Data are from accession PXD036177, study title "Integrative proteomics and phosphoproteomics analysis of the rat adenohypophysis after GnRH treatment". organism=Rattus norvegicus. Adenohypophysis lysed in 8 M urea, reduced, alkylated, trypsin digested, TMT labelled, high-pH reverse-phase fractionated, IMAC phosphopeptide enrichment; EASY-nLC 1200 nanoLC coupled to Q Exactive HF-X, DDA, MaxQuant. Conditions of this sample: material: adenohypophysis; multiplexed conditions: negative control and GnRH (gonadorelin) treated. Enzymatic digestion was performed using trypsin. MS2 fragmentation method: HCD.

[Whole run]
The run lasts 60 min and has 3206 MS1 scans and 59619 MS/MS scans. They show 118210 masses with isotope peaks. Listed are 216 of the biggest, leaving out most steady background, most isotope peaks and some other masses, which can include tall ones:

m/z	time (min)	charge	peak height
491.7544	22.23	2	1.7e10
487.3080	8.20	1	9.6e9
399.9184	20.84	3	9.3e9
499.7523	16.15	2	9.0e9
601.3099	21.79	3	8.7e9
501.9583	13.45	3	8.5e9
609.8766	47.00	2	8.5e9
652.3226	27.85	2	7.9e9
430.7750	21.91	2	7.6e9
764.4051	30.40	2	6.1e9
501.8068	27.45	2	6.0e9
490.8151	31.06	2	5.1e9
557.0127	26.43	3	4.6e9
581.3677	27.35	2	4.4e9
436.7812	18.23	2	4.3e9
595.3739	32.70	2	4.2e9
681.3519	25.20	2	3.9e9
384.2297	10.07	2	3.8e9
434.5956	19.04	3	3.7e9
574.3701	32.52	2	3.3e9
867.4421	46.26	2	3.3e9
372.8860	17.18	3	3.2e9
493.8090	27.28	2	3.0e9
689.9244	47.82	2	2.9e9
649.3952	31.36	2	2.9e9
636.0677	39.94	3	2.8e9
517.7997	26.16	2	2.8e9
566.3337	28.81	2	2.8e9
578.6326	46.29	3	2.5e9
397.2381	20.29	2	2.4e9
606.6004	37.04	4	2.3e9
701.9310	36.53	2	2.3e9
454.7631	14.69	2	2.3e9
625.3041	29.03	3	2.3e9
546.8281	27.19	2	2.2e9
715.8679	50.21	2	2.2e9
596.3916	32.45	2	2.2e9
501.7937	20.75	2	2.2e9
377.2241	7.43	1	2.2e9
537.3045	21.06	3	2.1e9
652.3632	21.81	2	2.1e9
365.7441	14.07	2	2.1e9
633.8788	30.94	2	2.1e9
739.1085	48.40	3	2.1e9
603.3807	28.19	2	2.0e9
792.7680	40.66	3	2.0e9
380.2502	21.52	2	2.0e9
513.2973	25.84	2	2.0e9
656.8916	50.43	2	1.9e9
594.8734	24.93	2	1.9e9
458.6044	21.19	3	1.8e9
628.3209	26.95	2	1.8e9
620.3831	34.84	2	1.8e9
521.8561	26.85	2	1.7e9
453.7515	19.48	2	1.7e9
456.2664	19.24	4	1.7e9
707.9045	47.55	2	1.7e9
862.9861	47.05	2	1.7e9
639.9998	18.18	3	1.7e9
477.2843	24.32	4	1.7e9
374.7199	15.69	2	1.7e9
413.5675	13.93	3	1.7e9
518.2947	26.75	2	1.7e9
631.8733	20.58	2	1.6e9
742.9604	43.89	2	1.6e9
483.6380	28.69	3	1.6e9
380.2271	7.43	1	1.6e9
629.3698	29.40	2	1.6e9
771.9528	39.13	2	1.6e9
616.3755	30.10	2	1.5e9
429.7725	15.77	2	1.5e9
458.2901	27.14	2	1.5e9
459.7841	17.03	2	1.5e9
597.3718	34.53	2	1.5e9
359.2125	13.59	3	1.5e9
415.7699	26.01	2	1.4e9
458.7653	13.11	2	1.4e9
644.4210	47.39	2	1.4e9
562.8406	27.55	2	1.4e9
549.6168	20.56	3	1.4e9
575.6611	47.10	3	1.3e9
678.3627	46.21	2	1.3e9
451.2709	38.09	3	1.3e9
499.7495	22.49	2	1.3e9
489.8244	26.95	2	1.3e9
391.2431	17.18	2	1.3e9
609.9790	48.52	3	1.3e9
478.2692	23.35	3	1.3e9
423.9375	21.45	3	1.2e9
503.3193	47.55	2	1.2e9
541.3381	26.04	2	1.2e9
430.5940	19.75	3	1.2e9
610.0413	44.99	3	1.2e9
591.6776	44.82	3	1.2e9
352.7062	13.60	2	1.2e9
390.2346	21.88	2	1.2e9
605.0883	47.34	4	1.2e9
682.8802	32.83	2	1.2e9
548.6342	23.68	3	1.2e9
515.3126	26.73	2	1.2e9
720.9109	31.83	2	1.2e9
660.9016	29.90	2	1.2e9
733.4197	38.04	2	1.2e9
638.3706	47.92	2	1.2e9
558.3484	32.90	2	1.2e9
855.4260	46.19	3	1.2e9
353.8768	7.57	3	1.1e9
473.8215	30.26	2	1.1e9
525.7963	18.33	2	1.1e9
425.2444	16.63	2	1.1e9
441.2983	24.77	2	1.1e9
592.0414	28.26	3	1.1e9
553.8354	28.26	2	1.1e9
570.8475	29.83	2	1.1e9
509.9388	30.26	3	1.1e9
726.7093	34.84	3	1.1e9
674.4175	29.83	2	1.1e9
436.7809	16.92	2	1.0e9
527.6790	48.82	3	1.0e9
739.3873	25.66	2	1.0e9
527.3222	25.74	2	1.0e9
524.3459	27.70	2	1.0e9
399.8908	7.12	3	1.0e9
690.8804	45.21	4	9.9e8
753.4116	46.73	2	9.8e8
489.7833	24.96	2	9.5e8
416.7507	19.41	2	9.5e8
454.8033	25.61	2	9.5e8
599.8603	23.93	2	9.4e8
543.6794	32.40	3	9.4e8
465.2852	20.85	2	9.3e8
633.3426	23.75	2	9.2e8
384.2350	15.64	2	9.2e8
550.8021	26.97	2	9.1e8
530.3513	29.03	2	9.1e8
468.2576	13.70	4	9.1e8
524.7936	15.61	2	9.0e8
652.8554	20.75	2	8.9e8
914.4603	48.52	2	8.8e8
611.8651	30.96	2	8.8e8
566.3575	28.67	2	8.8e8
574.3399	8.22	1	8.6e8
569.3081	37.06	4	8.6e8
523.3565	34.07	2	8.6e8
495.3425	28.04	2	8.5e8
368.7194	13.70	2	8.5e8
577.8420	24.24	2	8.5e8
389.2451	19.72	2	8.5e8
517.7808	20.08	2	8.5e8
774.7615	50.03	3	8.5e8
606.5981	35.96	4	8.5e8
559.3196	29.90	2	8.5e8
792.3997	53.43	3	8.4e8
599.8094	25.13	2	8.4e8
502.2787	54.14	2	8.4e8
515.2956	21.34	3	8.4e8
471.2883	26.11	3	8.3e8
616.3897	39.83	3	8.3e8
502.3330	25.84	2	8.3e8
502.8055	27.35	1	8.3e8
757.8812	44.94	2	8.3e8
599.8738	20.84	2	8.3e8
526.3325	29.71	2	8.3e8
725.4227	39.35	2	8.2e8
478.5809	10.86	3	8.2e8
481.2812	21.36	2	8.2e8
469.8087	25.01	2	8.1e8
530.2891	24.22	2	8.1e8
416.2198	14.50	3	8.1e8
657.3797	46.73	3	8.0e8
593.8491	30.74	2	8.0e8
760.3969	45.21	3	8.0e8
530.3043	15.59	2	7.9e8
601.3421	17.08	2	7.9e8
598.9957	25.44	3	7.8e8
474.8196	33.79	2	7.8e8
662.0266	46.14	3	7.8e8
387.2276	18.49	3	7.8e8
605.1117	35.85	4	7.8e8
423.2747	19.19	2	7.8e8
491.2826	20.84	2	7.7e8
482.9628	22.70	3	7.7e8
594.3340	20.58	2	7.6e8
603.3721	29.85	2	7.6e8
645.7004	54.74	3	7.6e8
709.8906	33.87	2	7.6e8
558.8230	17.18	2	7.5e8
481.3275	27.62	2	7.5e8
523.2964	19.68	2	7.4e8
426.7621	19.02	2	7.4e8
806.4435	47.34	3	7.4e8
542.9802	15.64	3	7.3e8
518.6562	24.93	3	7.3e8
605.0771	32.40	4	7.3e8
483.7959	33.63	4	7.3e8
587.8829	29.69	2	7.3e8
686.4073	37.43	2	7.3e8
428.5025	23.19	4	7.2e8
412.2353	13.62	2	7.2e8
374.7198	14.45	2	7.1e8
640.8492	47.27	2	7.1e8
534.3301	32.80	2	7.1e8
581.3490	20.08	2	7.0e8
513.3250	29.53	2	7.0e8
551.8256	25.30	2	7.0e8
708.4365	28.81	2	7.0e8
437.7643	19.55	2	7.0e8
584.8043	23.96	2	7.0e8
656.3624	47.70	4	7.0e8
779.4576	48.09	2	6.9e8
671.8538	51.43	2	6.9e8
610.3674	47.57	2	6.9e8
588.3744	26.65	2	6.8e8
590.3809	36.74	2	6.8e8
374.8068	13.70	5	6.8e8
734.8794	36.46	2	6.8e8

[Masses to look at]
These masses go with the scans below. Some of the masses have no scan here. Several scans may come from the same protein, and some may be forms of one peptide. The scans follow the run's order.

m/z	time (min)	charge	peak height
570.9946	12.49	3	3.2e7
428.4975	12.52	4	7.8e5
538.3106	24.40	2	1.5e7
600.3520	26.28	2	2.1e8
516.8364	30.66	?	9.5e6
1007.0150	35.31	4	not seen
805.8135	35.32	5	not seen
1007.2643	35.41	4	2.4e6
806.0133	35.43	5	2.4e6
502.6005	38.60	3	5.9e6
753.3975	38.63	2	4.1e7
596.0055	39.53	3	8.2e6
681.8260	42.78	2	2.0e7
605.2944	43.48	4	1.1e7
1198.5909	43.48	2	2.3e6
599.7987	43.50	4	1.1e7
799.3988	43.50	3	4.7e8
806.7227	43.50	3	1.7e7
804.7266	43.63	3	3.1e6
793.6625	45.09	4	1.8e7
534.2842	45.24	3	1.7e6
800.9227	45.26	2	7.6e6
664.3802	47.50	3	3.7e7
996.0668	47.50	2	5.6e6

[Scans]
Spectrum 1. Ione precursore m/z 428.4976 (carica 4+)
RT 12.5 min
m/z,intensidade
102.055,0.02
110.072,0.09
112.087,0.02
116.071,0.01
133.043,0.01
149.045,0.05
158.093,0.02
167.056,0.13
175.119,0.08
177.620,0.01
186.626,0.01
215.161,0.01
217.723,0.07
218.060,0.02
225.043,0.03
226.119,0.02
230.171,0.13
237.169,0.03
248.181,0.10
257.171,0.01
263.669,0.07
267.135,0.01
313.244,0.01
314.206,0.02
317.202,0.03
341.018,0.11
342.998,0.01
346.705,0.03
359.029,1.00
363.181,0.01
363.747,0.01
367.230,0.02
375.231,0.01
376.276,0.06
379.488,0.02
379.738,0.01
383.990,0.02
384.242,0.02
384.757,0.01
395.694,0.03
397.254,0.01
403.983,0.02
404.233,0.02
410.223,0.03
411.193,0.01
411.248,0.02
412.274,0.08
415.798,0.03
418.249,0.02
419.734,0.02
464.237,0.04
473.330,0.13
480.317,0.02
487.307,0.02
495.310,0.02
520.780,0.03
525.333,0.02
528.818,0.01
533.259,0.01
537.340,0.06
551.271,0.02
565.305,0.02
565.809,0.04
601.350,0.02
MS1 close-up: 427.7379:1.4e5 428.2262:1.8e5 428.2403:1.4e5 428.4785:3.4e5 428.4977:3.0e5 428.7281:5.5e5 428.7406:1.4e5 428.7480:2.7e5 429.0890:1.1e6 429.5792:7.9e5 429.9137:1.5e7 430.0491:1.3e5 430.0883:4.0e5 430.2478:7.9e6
Proposed peptide: [TMT6plex]-SM[Oxidation]SSNEK[TMT6plex]PK[TMT6plex] 90%
Peak annotations: 376.276: y1 | 473.330: y2 | 237.169: y2^2+ | 415.798: y3^2+ | 480.317: y4^2+ | 537.340: y5^2+ | 317.202: b1 | 464.237: b2 | 551.271: b3 | 533.259: b3-18 | 102.055: immonium E | 230.171: cleaved tag

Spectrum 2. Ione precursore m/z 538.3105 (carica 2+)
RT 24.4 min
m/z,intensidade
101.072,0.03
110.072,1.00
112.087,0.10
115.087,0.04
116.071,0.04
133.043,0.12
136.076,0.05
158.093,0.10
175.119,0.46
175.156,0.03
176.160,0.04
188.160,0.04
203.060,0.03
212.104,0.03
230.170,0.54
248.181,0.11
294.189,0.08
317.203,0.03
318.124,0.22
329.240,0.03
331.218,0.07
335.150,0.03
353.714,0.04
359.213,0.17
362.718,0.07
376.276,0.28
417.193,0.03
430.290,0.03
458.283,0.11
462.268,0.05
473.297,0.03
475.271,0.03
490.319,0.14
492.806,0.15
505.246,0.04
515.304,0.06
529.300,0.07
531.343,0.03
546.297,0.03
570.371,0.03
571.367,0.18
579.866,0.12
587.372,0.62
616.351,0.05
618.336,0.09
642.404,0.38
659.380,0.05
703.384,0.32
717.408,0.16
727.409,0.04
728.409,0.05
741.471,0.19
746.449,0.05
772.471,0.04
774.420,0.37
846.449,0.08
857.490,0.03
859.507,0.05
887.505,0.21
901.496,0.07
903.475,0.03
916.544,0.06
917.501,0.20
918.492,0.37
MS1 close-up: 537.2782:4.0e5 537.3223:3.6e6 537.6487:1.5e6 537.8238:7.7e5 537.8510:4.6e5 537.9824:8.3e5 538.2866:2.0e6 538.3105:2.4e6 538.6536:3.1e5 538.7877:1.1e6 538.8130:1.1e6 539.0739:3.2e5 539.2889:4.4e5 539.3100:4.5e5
Proposed peptide: [TMT6plex]-EVIAVC[Carbamidomethyl]R 99%
Peak annotations: 175.119: y1 | 335.150: y2 | 618.336: y5 | 717.408: y6 | 359.213: b1 | 458.283: b2 | 571.367: b3 | 642.404: b4 | 741.471: b5 | 901.496: b6 | 158.093: y1-17 | 318.124: y2-17 | 417.193: y3-17 | 331.218: a1 | 430.290: a2 | 529.300: prec-18^2+ | 112.087: immonium R-17 | 133.043: immonium C(cam) | 230.170: cleaved tag

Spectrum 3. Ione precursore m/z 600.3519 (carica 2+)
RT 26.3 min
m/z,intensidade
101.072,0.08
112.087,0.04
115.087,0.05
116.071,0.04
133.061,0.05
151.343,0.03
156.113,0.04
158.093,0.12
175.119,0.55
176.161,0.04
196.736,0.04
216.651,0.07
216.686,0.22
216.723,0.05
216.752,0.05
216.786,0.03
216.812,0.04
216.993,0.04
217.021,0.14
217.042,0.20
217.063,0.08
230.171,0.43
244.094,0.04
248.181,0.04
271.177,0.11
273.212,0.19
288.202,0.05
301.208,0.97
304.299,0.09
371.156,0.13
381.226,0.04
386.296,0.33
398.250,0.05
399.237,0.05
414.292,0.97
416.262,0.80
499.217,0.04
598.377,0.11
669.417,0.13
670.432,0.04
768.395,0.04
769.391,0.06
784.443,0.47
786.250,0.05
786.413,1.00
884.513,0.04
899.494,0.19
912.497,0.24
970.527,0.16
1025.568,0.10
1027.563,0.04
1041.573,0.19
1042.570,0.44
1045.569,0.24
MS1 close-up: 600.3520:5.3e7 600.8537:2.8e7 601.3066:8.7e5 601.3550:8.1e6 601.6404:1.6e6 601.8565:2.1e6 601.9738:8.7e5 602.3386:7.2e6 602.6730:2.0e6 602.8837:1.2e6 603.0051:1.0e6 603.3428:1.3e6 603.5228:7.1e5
Proposed peptide: [TMT6plex]-AIPSADQIR 99%
Peak annotations: 175.119: y1 | 288.202: y2 | 416.262: y3 | 786.413: y7 | 899.494: y8 | 301.208: b1 | 414.292: b2 | 598.377: b4 | 669.417: b5 | 784.443: b6 | 912.497: b7 | 158.093: y1-17 | 271.177: y2-17 | 398.250: y3-18 | 399.237: y3-17 | 768.395: y7-18 | 769.391: y7-17 | 273.212: a1 | 386.296: a2 | 244.094: DQ internal | 371.156: PSAD internal | 499.217: PSADQ internal | 101.072: immonium Q | 112.087: immonium R-17 | 230.171: cleaved tag

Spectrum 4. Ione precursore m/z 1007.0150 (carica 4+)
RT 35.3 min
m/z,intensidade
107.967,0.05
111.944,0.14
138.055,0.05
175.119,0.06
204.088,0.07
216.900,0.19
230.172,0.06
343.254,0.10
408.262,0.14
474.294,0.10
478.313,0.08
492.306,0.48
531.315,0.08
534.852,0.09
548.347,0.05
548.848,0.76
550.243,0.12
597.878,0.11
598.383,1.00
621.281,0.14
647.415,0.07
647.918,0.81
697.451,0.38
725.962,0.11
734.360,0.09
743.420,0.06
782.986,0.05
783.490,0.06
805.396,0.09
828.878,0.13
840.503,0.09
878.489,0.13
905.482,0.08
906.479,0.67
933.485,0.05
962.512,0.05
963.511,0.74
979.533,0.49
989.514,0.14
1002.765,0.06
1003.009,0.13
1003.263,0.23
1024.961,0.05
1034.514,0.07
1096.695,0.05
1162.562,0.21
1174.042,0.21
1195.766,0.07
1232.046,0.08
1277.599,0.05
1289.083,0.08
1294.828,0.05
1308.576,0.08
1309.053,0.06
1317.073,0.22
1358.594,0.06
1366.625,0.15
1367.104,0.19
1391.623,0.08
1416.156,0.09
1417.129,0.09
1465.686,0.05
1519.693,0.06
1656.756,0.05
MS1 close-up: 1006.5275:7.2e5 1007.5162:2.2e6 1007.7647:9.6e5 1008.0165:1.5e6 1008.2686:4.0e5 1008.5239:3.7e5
Proposed peptide: [TMT6plex]-K[TMT6plex]NNPAIVVVGNNGQINYDHQNDGATQALASC[Carbamidomethyl]QR 99%
Peak annotations: 175.119: y1 | 550.243: y4 | 621.281: y5 | 734.360: y6 | 805.396: y7 | 1034.514: y9 | 1162.562: y11 | 1277.599: y12 | 1391.623: y13 | 1519.693: y14 | 1656.756: y15 | 828.878: y15^2+ | 1024.961: y18^2+ | 1174.042: y21^2+ | 408.262: b3^2+ | 492.306: b5^2+ | 1096.695: b6 | 548.848: b6^2+ | 1195.766: b7 | 598.383: b7^2+ | 1294.828: b8 | 647.918: b8^2+ | 697.451: b9^2+ | 725.962: b10^2+ | 782.986: b11^2+ | 1002.765: prec-17^4+ | 230.172: cleaved tag | 783.490: b11^2+ iso1 | 1003.009: prec-17^4+ iso1 | 1003.263: prec-17^4+ iso2

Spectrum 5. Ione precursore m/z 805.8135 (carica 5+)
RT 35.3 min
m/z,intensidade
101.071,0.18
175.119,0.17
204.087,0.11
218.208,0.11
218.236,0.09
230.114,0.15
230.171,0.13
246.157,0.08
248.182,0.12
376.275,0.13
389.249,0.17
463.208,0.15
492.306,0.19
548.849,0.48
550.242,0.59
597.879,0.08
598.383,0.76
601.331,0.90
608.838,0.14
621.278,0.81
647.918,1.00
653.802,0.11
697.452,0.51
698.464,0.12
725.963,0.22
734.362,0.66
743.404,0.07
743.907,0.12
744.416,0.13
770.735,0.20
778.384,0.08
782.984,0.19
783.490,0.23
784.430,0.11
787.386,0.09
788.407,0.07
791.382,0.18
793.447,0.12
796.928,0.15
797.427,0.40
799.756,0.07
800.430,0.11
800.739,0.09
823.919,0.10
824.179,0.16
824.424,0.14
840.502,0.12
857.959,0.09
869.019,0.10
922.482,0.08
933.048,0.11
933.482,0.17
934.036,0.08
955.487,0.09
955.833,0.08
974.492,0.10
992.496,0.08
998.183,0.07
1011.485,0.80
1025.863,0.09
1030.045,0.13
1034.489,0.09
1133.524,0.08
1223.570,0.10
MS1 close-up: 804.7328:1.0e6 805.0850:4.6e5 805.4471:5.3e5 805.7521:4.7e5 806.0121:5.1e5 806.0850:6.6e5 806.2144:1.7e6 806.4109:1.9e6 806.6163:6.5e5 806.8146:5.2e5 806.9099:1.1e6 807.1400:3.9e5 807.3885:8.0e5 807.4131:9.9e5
Same neutral mass as scan 4, at another charge and at about the same time. Shared peaks include that scan's b8^2+, b9^2+, b10^2+, b11^2+, y1, y4, y5 and y6.
Proposed peptide: [TMT6plex]-K[TMT6plex]NNPAIVVVGNNGQINYDHQNDGATQALASC[Carbamidomethyl]QR 90%
Peak annotations: 175.119: y1 | 463.208: y3 | 550.242: y4 | 621.278: y5 | 734.362: y6 | 492.306: b5^2+ | 548.849: b6^2+ | 598.383: b7^2+ | 647.918: b8^2+ | 697.452: b9^2+ | 725.963: b10^2+ | 782.984: b11^2+ | 787.386: y7-18 | 230.114: TQ internal | 101.071: immonium Q | 230.171: cleaved tag | 783.490: b11^2+ iso1

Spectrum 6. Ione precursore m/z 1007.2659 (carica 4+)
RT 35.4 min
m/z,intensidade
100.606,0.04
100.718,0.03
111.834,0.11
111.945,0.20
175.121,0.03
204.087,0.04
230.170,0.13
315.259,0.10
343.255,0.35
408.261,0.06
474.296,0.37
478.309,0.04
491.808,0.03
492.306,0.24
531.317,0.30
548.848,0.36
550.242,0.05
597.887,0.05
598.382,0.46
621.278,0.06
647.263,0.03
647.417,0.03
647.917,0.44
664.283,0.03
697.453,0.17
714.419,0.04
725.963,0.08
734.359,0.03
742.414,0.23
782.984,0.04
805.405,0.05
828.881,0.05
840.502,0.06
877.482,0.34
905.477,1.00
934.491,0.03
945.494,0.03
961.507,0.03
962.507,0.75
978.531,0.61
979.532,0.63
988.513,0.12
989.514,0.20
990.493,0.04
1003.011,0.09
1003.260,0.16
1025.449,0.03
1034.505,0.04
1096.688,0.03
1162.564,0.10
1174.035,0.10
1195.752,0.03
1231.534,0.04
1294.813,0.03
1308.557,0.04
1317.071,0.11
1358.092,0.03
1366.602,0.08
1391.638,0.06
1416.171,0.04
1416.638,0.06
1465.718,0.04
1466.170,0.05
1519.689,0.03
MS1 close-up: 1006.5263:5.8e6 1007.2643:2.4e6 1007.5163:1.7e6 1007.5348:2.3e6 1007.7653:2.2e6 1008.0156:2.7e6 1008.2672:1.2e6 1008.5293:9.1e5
Against scan 5, this peptide measures about 1.00 Da heavier. Shared peaks include scan 5's b8^2+, b9^2+, b10^2+, b11^2+, y1, y4, y5 and y6.
Proposed peptide: [TMT6plex]-K[TMT6plex]NNPAIVVVGNN[Deamidated]GQINYDHQNDGATQALASC[Carbamidomethyl]QR 95%
Peak annotations: 175.121: y1 | 550.242: y4 | 621.278: y5 | 734.359: y6 | 805.405: y7 | 1034.505: y9 | 1162.564: y11 | 1391.638: y13 | 1519.689: y14 | 828.881: y15^2+ | 1174.035: y21^2+ | 1231.534: y22^2+ | 1317.071: y24^2+ | 1366.602: y25^2+ | 408.261: b3^2+ | 492.306: b5^2+ | 1096.688: b6 | 548.848: b6^2+ | 1195.752: b7 | 598.382: b7^2+ | 1294.813: b8 | 647.917: b8^2+ | 697.453: b9^2+ | 725.963: b10^2+ | 782.984: b11^2+ | 840.502: b12^2+ | 1308.557: y24-17^2+ | 1358.092: y25-17^2+ | 1003.011: prec-17^4+ | 230.170: cleaved tag | 1003.260: prec-17^4+ iso1

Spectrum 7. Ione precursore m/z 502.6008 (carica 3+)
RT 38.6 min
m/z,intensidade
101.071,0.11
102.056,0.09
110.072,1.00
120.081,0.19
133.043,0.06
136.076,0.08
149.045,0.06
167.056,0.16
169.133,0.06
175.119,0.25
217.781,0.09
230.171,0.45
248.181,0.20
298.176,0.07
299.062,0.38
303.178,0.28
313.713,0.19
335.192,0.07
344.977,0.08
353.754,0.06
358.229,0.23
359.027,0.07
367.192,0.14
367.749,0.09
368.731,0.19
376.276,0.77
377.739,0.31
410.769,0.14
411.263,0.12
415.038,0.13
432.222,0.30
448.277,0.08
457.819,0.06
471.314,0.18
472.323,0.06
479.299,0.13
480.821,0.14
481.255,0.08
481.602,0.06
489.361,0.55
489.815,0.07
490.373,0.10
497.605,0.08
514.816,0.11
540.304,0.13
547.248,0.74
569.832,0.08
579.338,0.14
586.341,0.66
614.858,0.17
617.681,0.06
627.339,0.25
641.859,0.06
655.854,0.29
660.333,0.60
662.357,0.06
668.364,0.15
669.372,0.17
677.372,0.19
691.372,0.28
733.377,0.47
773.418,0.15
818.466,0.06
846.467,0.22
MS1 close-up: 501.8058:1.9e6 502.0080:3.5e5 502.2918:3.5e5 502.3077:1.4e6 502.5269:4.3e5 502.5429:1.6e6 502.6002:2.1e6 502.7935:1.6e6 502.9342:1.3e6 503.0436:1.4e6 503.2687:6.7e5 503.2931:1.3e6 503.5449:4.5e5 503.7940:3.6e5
Proposed peptide: [TMT6plex]-QLDM[Oxidation]ILDEQR 99%
Peak annotations: 175.119: y1 | 303.178: y2 | 432.222: y3 | 547.248: y4 | 660.333: y5 | 773.418: y6 | 358.229: b1 | 471.314: b2 | 586.341: b3 | 733.377: b4 | 846.467: b5 | 818.466: a5 | 101.071: immonium Q | 102.056: immonium E | 230.171: cleaved tag

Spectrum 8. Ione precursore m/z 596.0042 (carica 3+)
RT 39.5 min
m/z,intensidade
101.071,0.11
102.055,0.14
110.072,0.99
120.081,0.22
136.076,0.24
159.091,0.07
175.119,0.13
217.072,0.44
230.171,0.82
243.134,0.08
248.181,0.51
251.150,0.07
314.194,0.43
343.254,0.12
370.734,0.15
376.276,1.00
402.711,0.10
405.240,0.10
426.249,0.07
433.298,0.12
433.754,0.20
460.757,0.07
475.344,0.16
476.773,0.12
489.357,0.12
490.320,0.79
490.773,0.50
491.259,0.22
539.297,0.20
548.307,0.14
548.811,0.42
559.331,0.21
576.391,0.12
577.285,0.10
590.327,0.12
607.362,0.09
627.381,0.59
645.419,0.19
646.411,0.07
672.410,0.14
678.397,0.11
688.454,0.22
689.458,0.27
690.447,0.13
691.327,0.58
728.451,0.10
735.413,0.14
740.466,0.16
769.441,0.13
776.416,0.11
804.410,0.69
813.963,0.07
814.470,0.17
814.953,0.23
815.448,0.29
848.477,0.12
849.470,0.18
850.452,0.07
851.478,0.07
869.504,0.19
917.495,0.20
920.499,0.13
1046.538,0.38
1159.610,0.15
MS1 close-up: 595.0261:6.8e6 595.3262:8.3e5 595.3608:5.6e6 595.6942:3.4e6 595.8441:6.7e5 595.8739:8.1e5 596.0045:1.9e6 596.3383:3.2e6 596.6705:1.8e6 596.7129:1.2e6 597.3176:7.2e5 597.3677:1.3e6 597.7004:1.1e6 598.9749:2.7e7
Proposed peptide: [TMT6plex]-SMENLIELHNK[TMT6plex] 99%
Peak annotations: 376.276: y1 | 490.320: y2 | 627.381: y3 | 314.194: y3^2+ | 740.466: y4 | 370.734: y4^2+ | 869.504: y5 | 577.285: b3 | 691.327: b4 | 804.410: b5 | 917.495: b6 | 1046.538: b7 | 1159.610: b8 | 426.249: y5-18^2+ | 776.416: a5 | 590.327: prec-17^3+ | 243.134: IE internal | 251.150: LH internal | 102.055: immonium E | 110.072: immonium H | 230.171: cleaved tag

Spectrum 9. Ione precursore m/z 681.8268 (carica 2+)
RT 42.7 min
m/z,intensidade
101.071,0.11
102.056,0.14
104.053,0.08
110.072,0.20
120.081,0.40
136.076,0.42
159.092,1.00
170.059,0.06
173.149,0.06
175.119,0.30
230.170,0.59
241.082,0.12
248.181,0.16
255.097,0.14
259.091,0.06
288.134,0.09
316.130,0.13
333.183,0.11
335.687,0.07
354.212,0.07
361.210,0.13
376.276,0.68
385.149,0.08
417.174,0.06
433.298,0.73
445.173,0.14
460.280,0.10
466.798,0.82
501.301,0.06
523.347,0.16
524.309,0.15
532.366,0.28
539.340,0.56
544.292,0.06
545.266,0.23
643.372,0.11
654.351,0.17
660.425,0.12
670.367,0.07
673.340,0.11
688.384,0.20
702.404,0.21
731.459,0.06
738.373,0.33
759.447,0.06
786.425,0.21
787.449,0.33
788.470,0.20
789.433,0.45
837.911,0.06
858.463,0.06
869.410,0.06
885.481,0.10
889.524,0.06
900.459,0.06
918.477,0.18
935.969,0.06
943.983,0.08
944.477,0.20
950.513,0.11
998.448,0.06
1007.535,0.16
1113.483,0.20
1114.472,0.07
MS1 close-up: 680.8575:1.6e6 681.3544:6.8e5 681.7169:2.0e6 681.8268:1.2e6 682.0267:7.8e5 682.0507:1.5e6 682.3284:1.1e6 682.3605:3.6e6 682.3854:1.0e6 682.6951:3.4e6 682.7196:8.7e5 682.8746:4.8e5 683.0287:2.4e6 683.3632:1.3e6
Proposed peptide: [Acetyl]-SEWESYYK[TMT6plex] 99%
Peak annotations: 376.276: y1 | 539.340: y2 | 702.404: y3 | 789.433: y4 | 918.477: y5 | 259.091: b2 | 445.173: b3 | 241.082: b2-18 | 102.056: a1 | 417.174: a3 | 136.076: immonium Y | 159.092: immonium W | 230.170: cleaved tag
Looks chimeric with: [TMT6plex]-VSANSVYGFTGAQVGK[TMT6plex] [z=3] - 433.298: y2 | 532.366: y3 | 660.425: y4 | 688.384: b5 | 731.459: y5 | 787.449: b6 | 950.513: b7 | 1007.535: b8

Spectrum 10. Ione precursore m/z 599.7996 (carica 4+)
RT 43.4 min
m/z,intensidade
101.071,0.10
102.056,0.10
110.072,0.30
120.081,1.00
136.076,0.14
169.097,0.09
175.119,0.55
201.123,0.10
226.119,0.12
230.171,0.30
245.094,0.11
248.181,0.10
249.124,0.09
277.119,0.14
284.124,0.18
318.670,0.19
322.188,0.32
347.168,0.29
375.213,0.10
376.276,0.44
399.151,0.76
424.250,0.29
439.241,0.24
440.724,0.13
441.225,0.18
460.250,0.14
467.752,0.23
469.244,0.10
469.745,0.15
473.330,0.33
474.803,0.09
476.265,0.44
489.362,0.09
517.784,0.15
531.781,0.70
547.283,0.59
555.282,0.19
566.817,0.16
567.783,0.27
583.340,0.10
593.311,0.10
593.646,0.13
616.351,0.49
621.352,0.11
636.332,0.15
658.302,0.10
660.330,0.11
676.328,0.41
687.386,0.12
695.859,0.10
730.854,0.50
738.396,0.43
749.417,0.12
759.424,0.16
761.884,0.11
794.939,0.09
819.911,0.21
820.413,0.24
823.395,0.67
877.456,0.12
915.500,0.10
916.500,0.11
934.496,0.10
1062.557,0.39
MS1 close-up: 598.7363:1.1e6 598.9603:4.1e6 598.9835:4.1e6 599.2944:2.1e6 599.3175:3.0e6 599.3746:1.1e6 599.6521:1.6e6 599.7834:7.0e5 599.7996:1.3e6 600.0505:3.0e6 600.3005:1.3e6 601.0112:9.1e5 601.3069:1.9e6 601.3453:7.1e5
Proposed peptide: [TMT6plex]-GHPDLQGQPADDIFESIGDR 99%
Peak annotations: 175.119: y1 | 347.168: y3 | 460.250: y4 | 547.283: y5 | 676.328: y6 | 823.395: y7 | 424.250: b2 | 636.332: b4 | 318.670: b4^2+ | 749.417: b5 | 375.213: b5^2+ | 439.241: b6^2+ | 934.496: b7 | 467.752: b7^2+ | 1062.557: b8 | 531.781: b8^2+ | 730.854: b12^2+ | 169.097: PA internal | 201.123: SI internal | 226.119: QP internal | 249.124: FE-28 internal | 277.119: FE internal | 284.124: PAD internal | 399.151: PADD internal | 101.071: immonium Q | 102.056: immonium E | 110.072: immonium H | 120.081: immonium F | 230.171: cleaved tag

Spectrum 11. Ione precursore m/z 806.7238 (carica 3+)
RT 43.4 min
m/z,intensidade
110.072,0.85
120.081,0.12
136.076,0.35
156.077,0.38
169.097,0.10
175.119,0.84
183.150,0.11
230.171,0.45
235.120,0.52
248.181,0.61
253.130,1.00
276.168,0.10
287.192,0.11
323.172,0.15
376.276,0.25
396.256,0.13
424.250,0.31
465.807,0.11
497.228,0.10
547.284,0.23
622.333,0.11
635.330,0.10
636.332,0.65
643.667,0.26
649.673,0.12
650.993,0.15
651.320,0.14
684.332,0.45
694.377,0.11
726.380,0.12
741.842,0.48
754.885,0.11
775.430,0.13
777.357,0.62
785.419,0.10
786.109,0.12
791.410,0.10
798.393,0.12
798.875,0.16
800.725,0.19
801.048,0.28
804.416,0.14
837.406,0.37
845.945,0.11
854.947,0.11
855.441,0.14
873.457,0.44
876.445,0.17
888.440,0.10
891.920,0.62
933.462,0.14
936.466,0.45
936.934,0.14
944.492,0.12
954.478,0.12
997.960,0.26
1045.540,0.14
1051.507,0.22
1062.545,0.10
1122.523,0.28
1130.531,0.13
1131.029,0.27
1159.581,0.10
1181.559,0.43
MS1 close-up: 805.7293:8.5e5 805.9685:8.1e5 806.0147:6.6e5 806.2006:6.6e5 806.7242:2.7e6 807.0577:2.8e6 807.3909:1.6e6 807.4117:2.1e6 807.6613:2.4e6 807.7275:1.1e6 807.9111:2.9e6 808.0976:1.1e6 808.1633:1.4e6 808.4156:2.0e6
Proposed peptide: [TMT6plex]-GHPDLQGQPADDIFESIGDR + a sodium ion in place of a proton (+21.982 Da) (site open) 40% or other 60%
Peak annotations: 175.119: y1 | 547.284: y5 | 1051.507: y9 | 891.920: y16^2+ | 997.960: y18^2+ | 287.192: b1 | 424.250: b2 | 636.332: b4 | 1062.545: b8 | 684.332: b11^2+ | 741.842: b12^2+ | 798.393: b13^2+ | 1122.523: b19^2+ | 396.256: a2 | 800.725: prec-18^3+ | 801.048: prec-17^3+ | 169.097: PA internal | 235.120: HP internal | 110.072: immonium H | 120.081: immonium F | 230.171: cleaved tag

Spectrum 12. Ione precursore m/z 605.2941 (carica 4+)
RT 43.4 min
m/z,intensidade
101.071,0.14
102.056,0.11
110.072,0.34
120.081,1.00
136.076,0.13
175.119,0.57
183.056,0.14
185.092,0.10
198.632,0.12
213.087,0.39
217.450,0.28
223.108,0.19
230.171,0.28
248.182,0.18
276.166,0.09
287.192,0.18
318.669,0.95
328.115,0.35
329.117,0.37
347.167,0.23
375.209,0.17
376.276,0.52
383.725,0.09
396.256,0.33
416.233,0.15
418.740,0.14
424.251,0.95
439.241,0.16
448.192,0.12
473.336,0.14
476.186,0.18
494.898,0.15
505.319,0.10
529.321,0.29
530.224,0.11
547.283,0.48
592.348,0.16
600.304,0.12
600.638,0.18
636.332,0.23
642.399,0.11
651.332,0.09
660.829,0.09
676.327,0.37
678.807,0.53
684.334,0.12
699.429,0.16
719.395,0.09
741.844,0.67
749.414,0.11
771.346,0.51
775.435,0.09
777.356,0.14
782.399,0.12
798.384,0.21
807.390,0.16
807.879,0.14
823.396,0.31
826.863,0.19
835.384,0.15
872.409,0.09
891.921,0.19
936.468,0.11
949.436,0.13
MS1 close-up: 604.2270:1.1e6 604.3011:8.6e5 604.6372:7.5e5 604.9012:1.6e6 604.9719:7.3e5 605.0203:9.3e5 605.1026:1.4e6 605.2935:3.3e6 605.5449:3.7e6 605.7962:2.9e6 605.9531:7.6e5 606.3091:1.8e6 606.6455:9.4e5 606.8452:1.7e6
Against scan 10, this peptide measures about 21.98 Da heavier. Shared peaks include scan 10's b5, b5^2+, b6^2+, y1, y3, y5, y6 and y7. Moved by the same mass, divided by the ion's charge: scan 10's b12^2+ to 741.844.
Proposed peptide: [TMT6plex]-GHPDLQGQPADDIFESIGDR, carrying a sodium ion in place of a proton (+21.982 Da) at an undetermined site 90%
Peak annotations: 175.119: y1 | 347.167: y3 | 547.283: y5 | 676.327: y6 | 823.396: y7 | 678.807: y12^2+ | 771.346: y14^2+ | 835.384: y15^2+ | 891.921: y16^2+ | 949.436: y17^2+ | 287.192: b1 | 424.251: b2 | 636.332: b4 | 318.669: b4^2+ | 749.414: b5 | 375.209: b5^2+ | 439.241: b6^2+ | 684.334: b11^2+ | 741.844: b12^2+ | 798.384: b13^2+ | 826.863: y15-17^2+ | 396.256: a2 | 185.092: PD-28 internal | 213.087: PD internal | 101.071: immonium Q | 102.056: immonium E | 110.072: immonium H | 120.081: immonium F | 230.171: cleaved tag

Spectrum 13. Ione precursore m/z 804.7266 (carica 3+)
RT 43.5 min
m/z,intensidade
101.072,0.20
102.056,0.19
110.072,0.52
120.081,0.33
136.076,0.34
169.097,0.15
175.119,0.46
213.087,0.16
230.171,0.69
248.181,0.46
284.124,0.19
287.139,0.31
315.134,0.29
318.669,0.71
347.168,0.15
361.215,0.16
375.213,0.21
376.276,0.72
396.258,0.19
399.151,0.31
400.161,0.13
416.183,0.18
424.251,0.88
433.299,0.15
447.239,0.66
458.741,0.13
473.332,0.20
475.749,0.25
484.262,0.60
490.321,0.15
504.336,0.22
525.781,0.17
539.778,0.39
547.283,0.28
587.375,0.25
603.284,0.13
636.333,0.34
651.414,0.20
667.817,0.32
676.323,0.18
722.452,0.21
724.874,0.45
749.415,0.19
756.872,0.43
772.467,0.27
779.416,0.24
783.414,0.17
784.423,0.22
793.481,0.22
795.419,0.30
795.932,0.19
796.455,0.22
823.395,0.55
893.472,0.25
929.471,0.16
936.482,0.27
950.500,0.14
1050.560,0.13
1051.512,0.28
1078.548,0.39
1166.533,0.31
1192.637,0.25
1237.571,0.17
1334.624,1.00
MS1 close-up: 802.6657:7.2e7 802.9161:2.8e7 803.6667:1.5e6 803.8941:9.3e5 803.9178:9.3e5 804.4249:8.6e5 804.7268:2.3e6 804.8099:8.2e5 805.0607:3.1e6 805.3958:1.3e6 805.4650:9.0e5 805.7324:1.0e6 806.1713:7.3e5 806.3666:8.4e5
Proposed peptide: unknown

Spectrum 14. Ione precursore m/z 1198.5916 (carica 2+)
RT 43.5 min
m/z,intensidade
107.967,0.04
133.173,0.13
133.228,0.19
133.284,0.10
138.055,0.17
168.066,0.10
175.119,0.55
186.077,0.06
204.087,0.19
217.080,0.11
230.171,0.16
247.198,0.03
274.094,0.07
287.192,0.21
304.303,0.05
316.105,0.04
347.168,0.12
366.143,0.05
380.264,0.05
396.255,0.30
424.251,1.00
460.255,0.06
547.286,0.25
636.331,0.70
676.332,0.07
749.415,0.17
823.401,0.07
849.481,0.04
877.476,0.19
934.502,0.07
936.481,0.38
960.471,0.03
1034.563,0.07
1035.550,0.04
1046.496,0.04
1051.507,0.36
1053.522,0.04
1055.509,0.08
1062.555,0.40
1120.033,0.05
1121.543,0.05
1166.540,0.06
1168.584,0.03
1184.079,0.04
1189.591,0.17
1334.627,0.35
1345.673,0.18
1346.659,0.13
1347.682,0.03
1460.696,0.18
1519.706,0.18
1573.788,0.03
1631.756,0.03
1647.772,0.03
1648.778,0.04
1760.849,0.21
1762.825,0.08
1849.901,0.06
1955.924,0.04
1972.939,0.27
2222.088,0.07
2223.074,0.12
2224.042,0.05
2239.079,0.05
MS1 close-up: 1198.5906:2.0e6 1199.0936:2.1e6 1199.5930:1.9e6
The same neutral mass as scan 10, in a different charge state and at about the same time. Recurring here: scan 10's b7, b8, y1, y3, y4, y5, y6 and y7.
Proposed peptide: [TMT6plex]-GHPDLQGQPADDIFESIGDR 99%
Peak annotations: 175.119: y1 | 347.168: y3 | 460.255: y4 | 547.286: y5 | 676.332: y6 | 823.401: y7 | 936.481: y8 | 1051.507: y9 | 1166.540: y10 | 1334.627: y12 | 1519.706: y14 | 1647.772: y15 | 1760.849: y16 | 1972.939: y18 | 1055.509: y19^2+ | 287.192: b1 | 424.251: b2 | 636.331: b4 | 749.415: b5 | 877.476: b6 | 934.502: b7 | 1062.555: b8 | 1345.673: b11 | 1460.696: b12 | 1573.788: b13 | 1849.901: b15 | 2222.088: b19 | 1955.924: y18-17 | 1046.496: y19-18^2+ | 396.255: a2 | 849.481: a6 | 1034.563: a8 | 1189.591: prec-18^2+ | 217.080: ES internal | 230.171: cleaved tag | 1648.778: y15 iso1 | 2223.074: b19 iso1

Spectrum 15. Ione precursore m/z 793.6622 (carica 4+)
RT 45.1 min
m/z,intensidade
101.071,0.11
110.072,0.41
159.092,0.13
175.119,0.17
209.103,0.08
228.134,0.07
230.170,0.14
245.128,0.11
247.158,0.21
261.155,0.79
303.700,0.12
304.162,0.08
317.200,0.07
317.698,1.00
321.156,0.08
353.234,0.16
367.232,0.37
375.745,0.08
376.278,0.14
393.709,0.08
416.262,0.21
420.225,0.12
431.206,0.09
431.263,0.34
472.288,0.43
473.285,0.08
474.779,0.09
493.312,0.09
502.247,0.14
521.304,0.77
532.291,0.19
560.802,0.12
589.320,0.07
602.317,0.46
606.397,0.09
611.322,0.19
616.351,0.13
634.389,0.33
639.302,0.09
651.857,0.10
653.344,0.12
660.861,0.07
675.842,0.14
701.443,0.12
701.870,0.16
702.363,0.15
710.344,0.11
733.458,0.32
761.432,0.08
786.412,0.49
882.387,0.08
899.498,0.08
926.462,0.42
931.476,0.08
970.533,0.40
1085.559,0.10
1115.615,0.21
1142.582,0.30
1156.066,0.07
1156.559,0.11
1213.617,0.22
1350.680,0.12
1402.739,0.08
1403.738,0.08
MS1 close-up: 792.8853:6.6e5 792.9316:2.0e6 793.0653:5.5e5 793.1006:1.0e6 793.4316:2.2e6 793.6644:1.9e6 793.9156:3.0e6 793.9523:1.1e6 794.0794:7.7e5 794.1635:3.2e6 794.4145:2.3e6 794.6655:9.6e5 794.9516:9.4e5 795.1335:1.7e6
Relative to scan 3, the neutral mass is about 1971.93 Da heavier. Shared peaks include scan 3's y1, y3, y7 and y8.
Proposed peptide: [TMT6plex]-GPHLVQSDGTVPFWAHAGN[Deamidated]AIPSADQIR 99%
Peak annotations: 175.119: y1 | 416.262: y3 | 786.412: y7 | 393.709: y7^2+ | 899.498: y8 | 970.533: y9 | 1085.559: y10 | 1142.582: y11 | 1213.617: y12 | 1350.680: y13 | 675.842: y13^2+ | 926.462: y17^2+ | 1156.066: y22^2+ | 521.304: b3 | 261.155: b3^2+ | 634.389: b4 | 317.698: b4^2+ | 733.458: b5 | 367.232: b5^2+ | 431.263: b6^2+ | 474.779: b7^2+ | 532.291: b8^2+ | 560.802: b9^2+ | 611.322: b10^2+ | 660.861: b11^2+ | 702.363: y14-18^2+ | 651.857: b11-18^2+ | 493.312: a3 | 606.397: a4 | 209.103: AH internal | 228.134: VQ internal | 245.128: PF internal | 431.206: PFW internal | 502.247: PFWA internal | 639.302: PFWAH internal | 710.344: PFWAHA internal | 101.071: immonium Q | 110.072: immonium H | 159.092: immonium W | 230.170: cleaved tag | 1156.559: y22^2+ iso1

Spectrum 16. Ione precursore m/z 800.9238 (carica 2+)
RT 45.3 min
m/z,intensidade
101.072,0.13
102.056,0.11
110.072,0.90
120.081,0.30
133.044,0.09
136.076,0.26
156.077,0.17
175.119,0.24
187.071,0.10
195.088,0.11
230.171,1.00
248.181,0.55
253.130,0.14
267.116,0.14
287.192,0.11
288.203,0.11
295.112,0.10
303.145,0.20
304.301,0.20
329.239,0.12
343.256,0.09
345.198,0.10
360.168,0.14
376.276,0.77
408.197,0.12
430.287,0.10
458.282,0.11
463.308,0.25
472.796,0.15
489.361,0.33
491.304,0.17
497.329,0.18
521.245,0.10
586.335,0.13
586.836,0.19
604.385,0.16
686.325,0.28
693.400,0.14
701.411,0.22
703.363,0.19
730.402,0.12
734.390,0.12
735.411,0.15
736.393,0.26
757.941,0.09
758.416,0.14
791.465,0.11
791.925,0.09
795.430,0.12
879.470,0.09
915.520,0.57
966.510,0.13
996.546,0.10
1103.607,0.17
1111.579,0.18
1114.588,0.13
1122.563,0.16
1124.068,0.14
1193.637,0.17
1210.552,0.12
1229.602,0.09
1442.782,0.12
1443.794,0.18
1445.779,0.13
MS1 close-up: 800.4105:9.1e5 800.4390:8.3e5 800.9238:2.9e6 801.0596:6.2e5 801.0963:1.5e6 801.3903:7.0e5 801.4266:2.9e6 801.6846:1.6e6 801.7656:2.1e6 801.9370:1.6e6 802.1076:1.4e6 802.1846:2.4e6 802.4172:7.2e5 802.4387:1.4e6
Proposed peptide: [TMT6plex]-VENMVIPTQGHF 99%
Peak annotations: 303.145: y2 | 360.168: y3 | 686.325: y6 | 329.239: b1 | 458.282: b2 | 703.363: b4 | 915.520: b6 | 430.287: a2 | 791.925: prec-18^2+ | 521.245: PTQGH internal | 101.072: immonium Q | 102.056: immonium E | 110.072: immonium H | 120.081: immonium F | 230.171: cleaved tag

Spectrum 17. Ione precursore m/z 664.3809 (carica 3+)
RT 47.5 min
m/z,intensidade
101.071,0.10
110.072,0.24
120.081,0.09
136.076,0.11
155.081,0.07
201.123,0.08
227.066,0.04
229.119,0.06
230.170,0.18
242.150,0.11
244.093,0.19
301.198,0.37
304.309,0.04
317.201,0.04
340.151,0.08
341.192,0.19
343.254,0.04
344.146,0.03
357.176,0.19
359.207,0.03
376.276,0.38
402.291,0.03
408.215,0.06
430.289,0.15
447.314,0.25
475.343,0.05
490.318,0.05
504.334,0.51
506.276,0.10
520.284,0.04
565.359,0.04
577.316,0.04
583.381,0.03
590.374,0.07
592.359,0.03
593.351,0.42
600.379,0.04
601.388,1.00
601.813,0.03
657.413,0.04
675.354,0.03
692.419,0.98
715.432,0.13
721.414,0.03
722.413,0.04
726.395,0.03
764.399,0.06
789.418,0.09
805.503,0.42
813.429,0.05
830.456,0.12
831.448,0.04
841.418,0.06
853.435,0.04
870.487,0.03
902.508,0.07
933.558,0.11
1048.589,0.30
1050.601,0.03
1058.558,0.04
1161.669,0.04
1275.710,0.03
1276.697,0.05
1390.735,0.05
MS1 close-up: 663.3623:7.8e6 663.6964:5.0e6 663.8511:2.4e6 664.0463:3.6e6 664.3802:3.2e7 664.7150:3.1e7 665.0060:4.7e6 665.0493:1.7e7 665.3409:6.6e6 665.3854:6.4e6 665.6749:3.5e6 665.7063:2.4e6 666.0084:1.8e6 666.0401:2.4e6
Proposed peptide: [TMT6plex]-SIYVLQDLDNPGAK[TMT6plex] 99%
Peak annotations: 376.276: y1 | 447.314: y2 | 504.334: y3 | 601.388: y4 | 301.198: y4^2+ | 715.432: y5 | 830.456: y6 | 1058.558: y8 | 317.201: b1 | 430.289: b2 | 593.351: b3 | 692.419: b4 | 805.503: b5 | 933.558: b6 | 1048.589: b7 | 1161.669: b8 | 1276.697: b9 | 1390.735: b10 | 583.381: y4-18 | 813.429: y6-17 | 402.291: a2 | 565.359: a3 | 155.081: PG internal | 201.123: DL-28 internal | 229.119: DL internal | 242.150: LQ internal | 244.093: QD internal | 344.146: DLD internal | 357.176: LQD internal | 101.071: immonium Q | 136.076: immonium Y | 230.170: cleaved tag

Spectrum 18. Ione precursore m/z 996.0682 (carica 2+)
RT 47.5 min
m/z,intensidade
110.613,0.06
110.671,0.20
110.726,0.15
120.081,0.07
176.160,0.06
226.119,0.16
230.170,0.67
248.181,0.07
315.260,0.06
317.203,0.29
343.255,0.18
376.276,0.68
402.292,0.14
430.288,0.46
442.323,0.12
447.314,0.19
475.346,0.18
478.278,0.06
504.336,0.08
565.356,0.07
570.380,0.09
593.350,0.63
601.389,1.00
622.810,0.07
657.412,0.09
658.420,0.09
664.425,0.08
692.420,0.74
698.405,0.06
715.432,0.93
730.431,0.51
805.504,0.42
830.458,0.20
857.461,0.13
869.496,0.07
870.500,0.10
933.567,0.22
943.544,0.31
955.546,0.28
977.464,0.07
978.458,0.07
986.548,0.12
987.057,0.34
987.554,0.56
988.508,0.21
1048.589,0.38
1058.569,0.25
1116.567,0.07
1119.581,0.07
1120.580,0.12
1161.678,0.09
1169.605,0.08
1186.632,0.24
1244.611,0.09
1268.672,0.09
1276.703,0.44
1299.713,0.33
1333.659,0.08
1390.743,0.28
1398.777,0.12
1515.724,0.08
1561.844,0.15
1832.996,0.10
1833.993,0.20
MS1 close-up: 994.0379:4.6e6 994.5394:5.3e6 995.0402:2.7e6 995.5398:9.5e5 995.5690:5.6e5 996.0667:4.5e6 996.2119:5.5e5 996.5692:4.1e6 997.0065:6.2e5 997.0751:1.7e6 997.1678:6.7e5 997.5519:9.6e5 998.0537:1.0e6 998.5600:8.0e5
Same neutral mass as scan 17, in a different charge state and at about the same time. Recurring here: that scan's b10, y1, y2, y3, y4, y5, y6 and y8.
Proposed peptide: [TMT6plex]-SIYVLQDLDNPGAK[TMT6plex] 99%
Peak annotations: 376.276: y1 | 447.314: y2 | 504.336: y3 | 601.389: y4 | 715.432: y5 | 830.458: y6 | 943.544: y7 | 1058.569: y8 | 1186.632: y9 | 1299.713: y10 | 1398.777: y11 | 1561.844: y12 | 317.203: b1 | 430.288: b2 | 593.350: b3 | 692.420: b4 | 805.504: b5 | 933.567: b6 | 1048.589: b7 | 1161.678: b8 | 1276.703: b9 | 1390.743: b10 | 698.405: y5-17 | 1169.605: y9-17 | 402.292: a2 | 565.356: a3 | 664.425: a4 | 987.057: prec-18^2+ | 987.554: prec-17^2+ | 226.119: PGA internal | 230.170: cleaved tag

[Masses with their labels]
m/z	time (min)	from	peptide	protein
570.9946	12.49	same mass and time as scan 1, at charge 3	[TMT6plex]-SM[Oxidation]SSNEK[TMT6plex]PK[TMT6plex]	Lman1
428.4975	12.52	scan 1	[TMT6plex]-SM[Oxidation]SSNEK[TMT6plex]PK[TMT6plex]	Lman1
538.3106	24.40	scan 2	[TMT6plex]-EVIAVC[Carbamidomethyl]R	G22p1
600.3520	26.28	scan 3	[TMT6plex]-AIPSADQIR	Lman1
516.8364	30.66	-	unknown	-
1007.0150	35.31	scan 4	[TMT6plex]-K[TMT6plex]NNPAIVVVGNNGQINYDHQNDGATQALASC[Carbamidomethyl]QR	Lman1
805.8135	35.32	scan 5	[TMT6plex]-K[TMT6plex]NNPAIVVVGNNGQINYDHQNDGATQALASC[Carbamidomethyl]QR	Lman1
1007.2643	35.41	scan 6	[TMT6plex]-K[TMT6plex]NNPAIVVVGNN[Deamidated]GQINYDHQNDGATQALASC[Carbamidomethyl]QR	Lman1
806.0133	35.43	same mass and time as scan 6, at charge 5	[TMT6plex]-K[TMT6plex]NNPAIVVVGNN[Deamidated]GQINYDHQNDGATQALASC[Carbamidomethyl]QR	Lman1
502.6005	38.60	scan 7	[TMT6plex]-QLDM[Oxidation]ILDEQR	Lman1
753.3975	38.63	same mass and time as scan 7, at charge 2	[TMT6plex]-QLDM[Oxidation]ILDEQR	Lman1
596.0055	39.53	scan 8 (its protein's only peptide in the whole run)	[TMT6plex]-SMENLIELHNK[TMT6plex]	Tulp3 (rests on one peptide)
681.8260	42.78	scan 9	[Acetyl]-SEWESYYK[TMT6plex]	G22p1
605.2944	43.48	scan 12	[TMT6plex]-GHPDLQGQPADDIFESIGDR and a sodium ion in place of a proton (+21.982 Da), position not fixed by the fragments	Lman1
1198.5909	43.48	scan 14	[TMT6plex]-GHPDLQGQPADDIFESIGDR	Lman1
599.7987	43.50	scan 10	[TMT6plex]-GHPDLQGQPADDIFESIGDR	Lman1
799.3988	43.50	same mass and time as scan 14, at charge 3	[TMT6plex]-GHPDLQGQPADDIFESIGDR	Lman1
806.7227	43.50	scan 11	[TMT6plex]-GHPDLQGQPADDIFESIGDR with a sodium ion in place of a proton (+21.982 Da); the site is not settled (only a guess)	Lman1, if the peptide is right
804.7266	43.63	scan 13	unknown	-
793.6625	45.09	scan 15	[TMT6plex]-GPHLVQSDGTVPFWAHAGN[Deamidated]AIPSADQIR	Lman1
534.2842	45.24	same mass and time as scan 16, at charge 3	[TMT6plex]-VENMVIPTQGHF	Lman1
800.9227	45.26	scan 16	[TMT6plex]-VENMVIPTQGHF	Lman1
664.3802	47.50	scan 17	[TMT6plex]-SIYVLQDLDNPGAK[TMT6plex]	G22p1
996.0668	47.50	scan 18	[TMT6plex]-SIYVLQDLDNPGAK[TMT6plex]	G22p1

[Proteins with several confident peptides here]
- Scans 1, 3, 4, 5, 6, 7, 10, 12, 14, 15 and 16: 7 peptides of Protein ERGIC-53 (Lman1, Q62902). These scans cover residues 62-89, 168-200, 241-252, 318-337, 359-368 and 464-472 of its 517 residues. Scan 11 may belong here too.
- Scans 2, 9, 17 and 18: 3 peptides of X-ray repair cross-complementing protein 6 (G22p1, Q8VIB1). These scans cover residues 2-9, 99-112 and 391-397 of its 609 residues.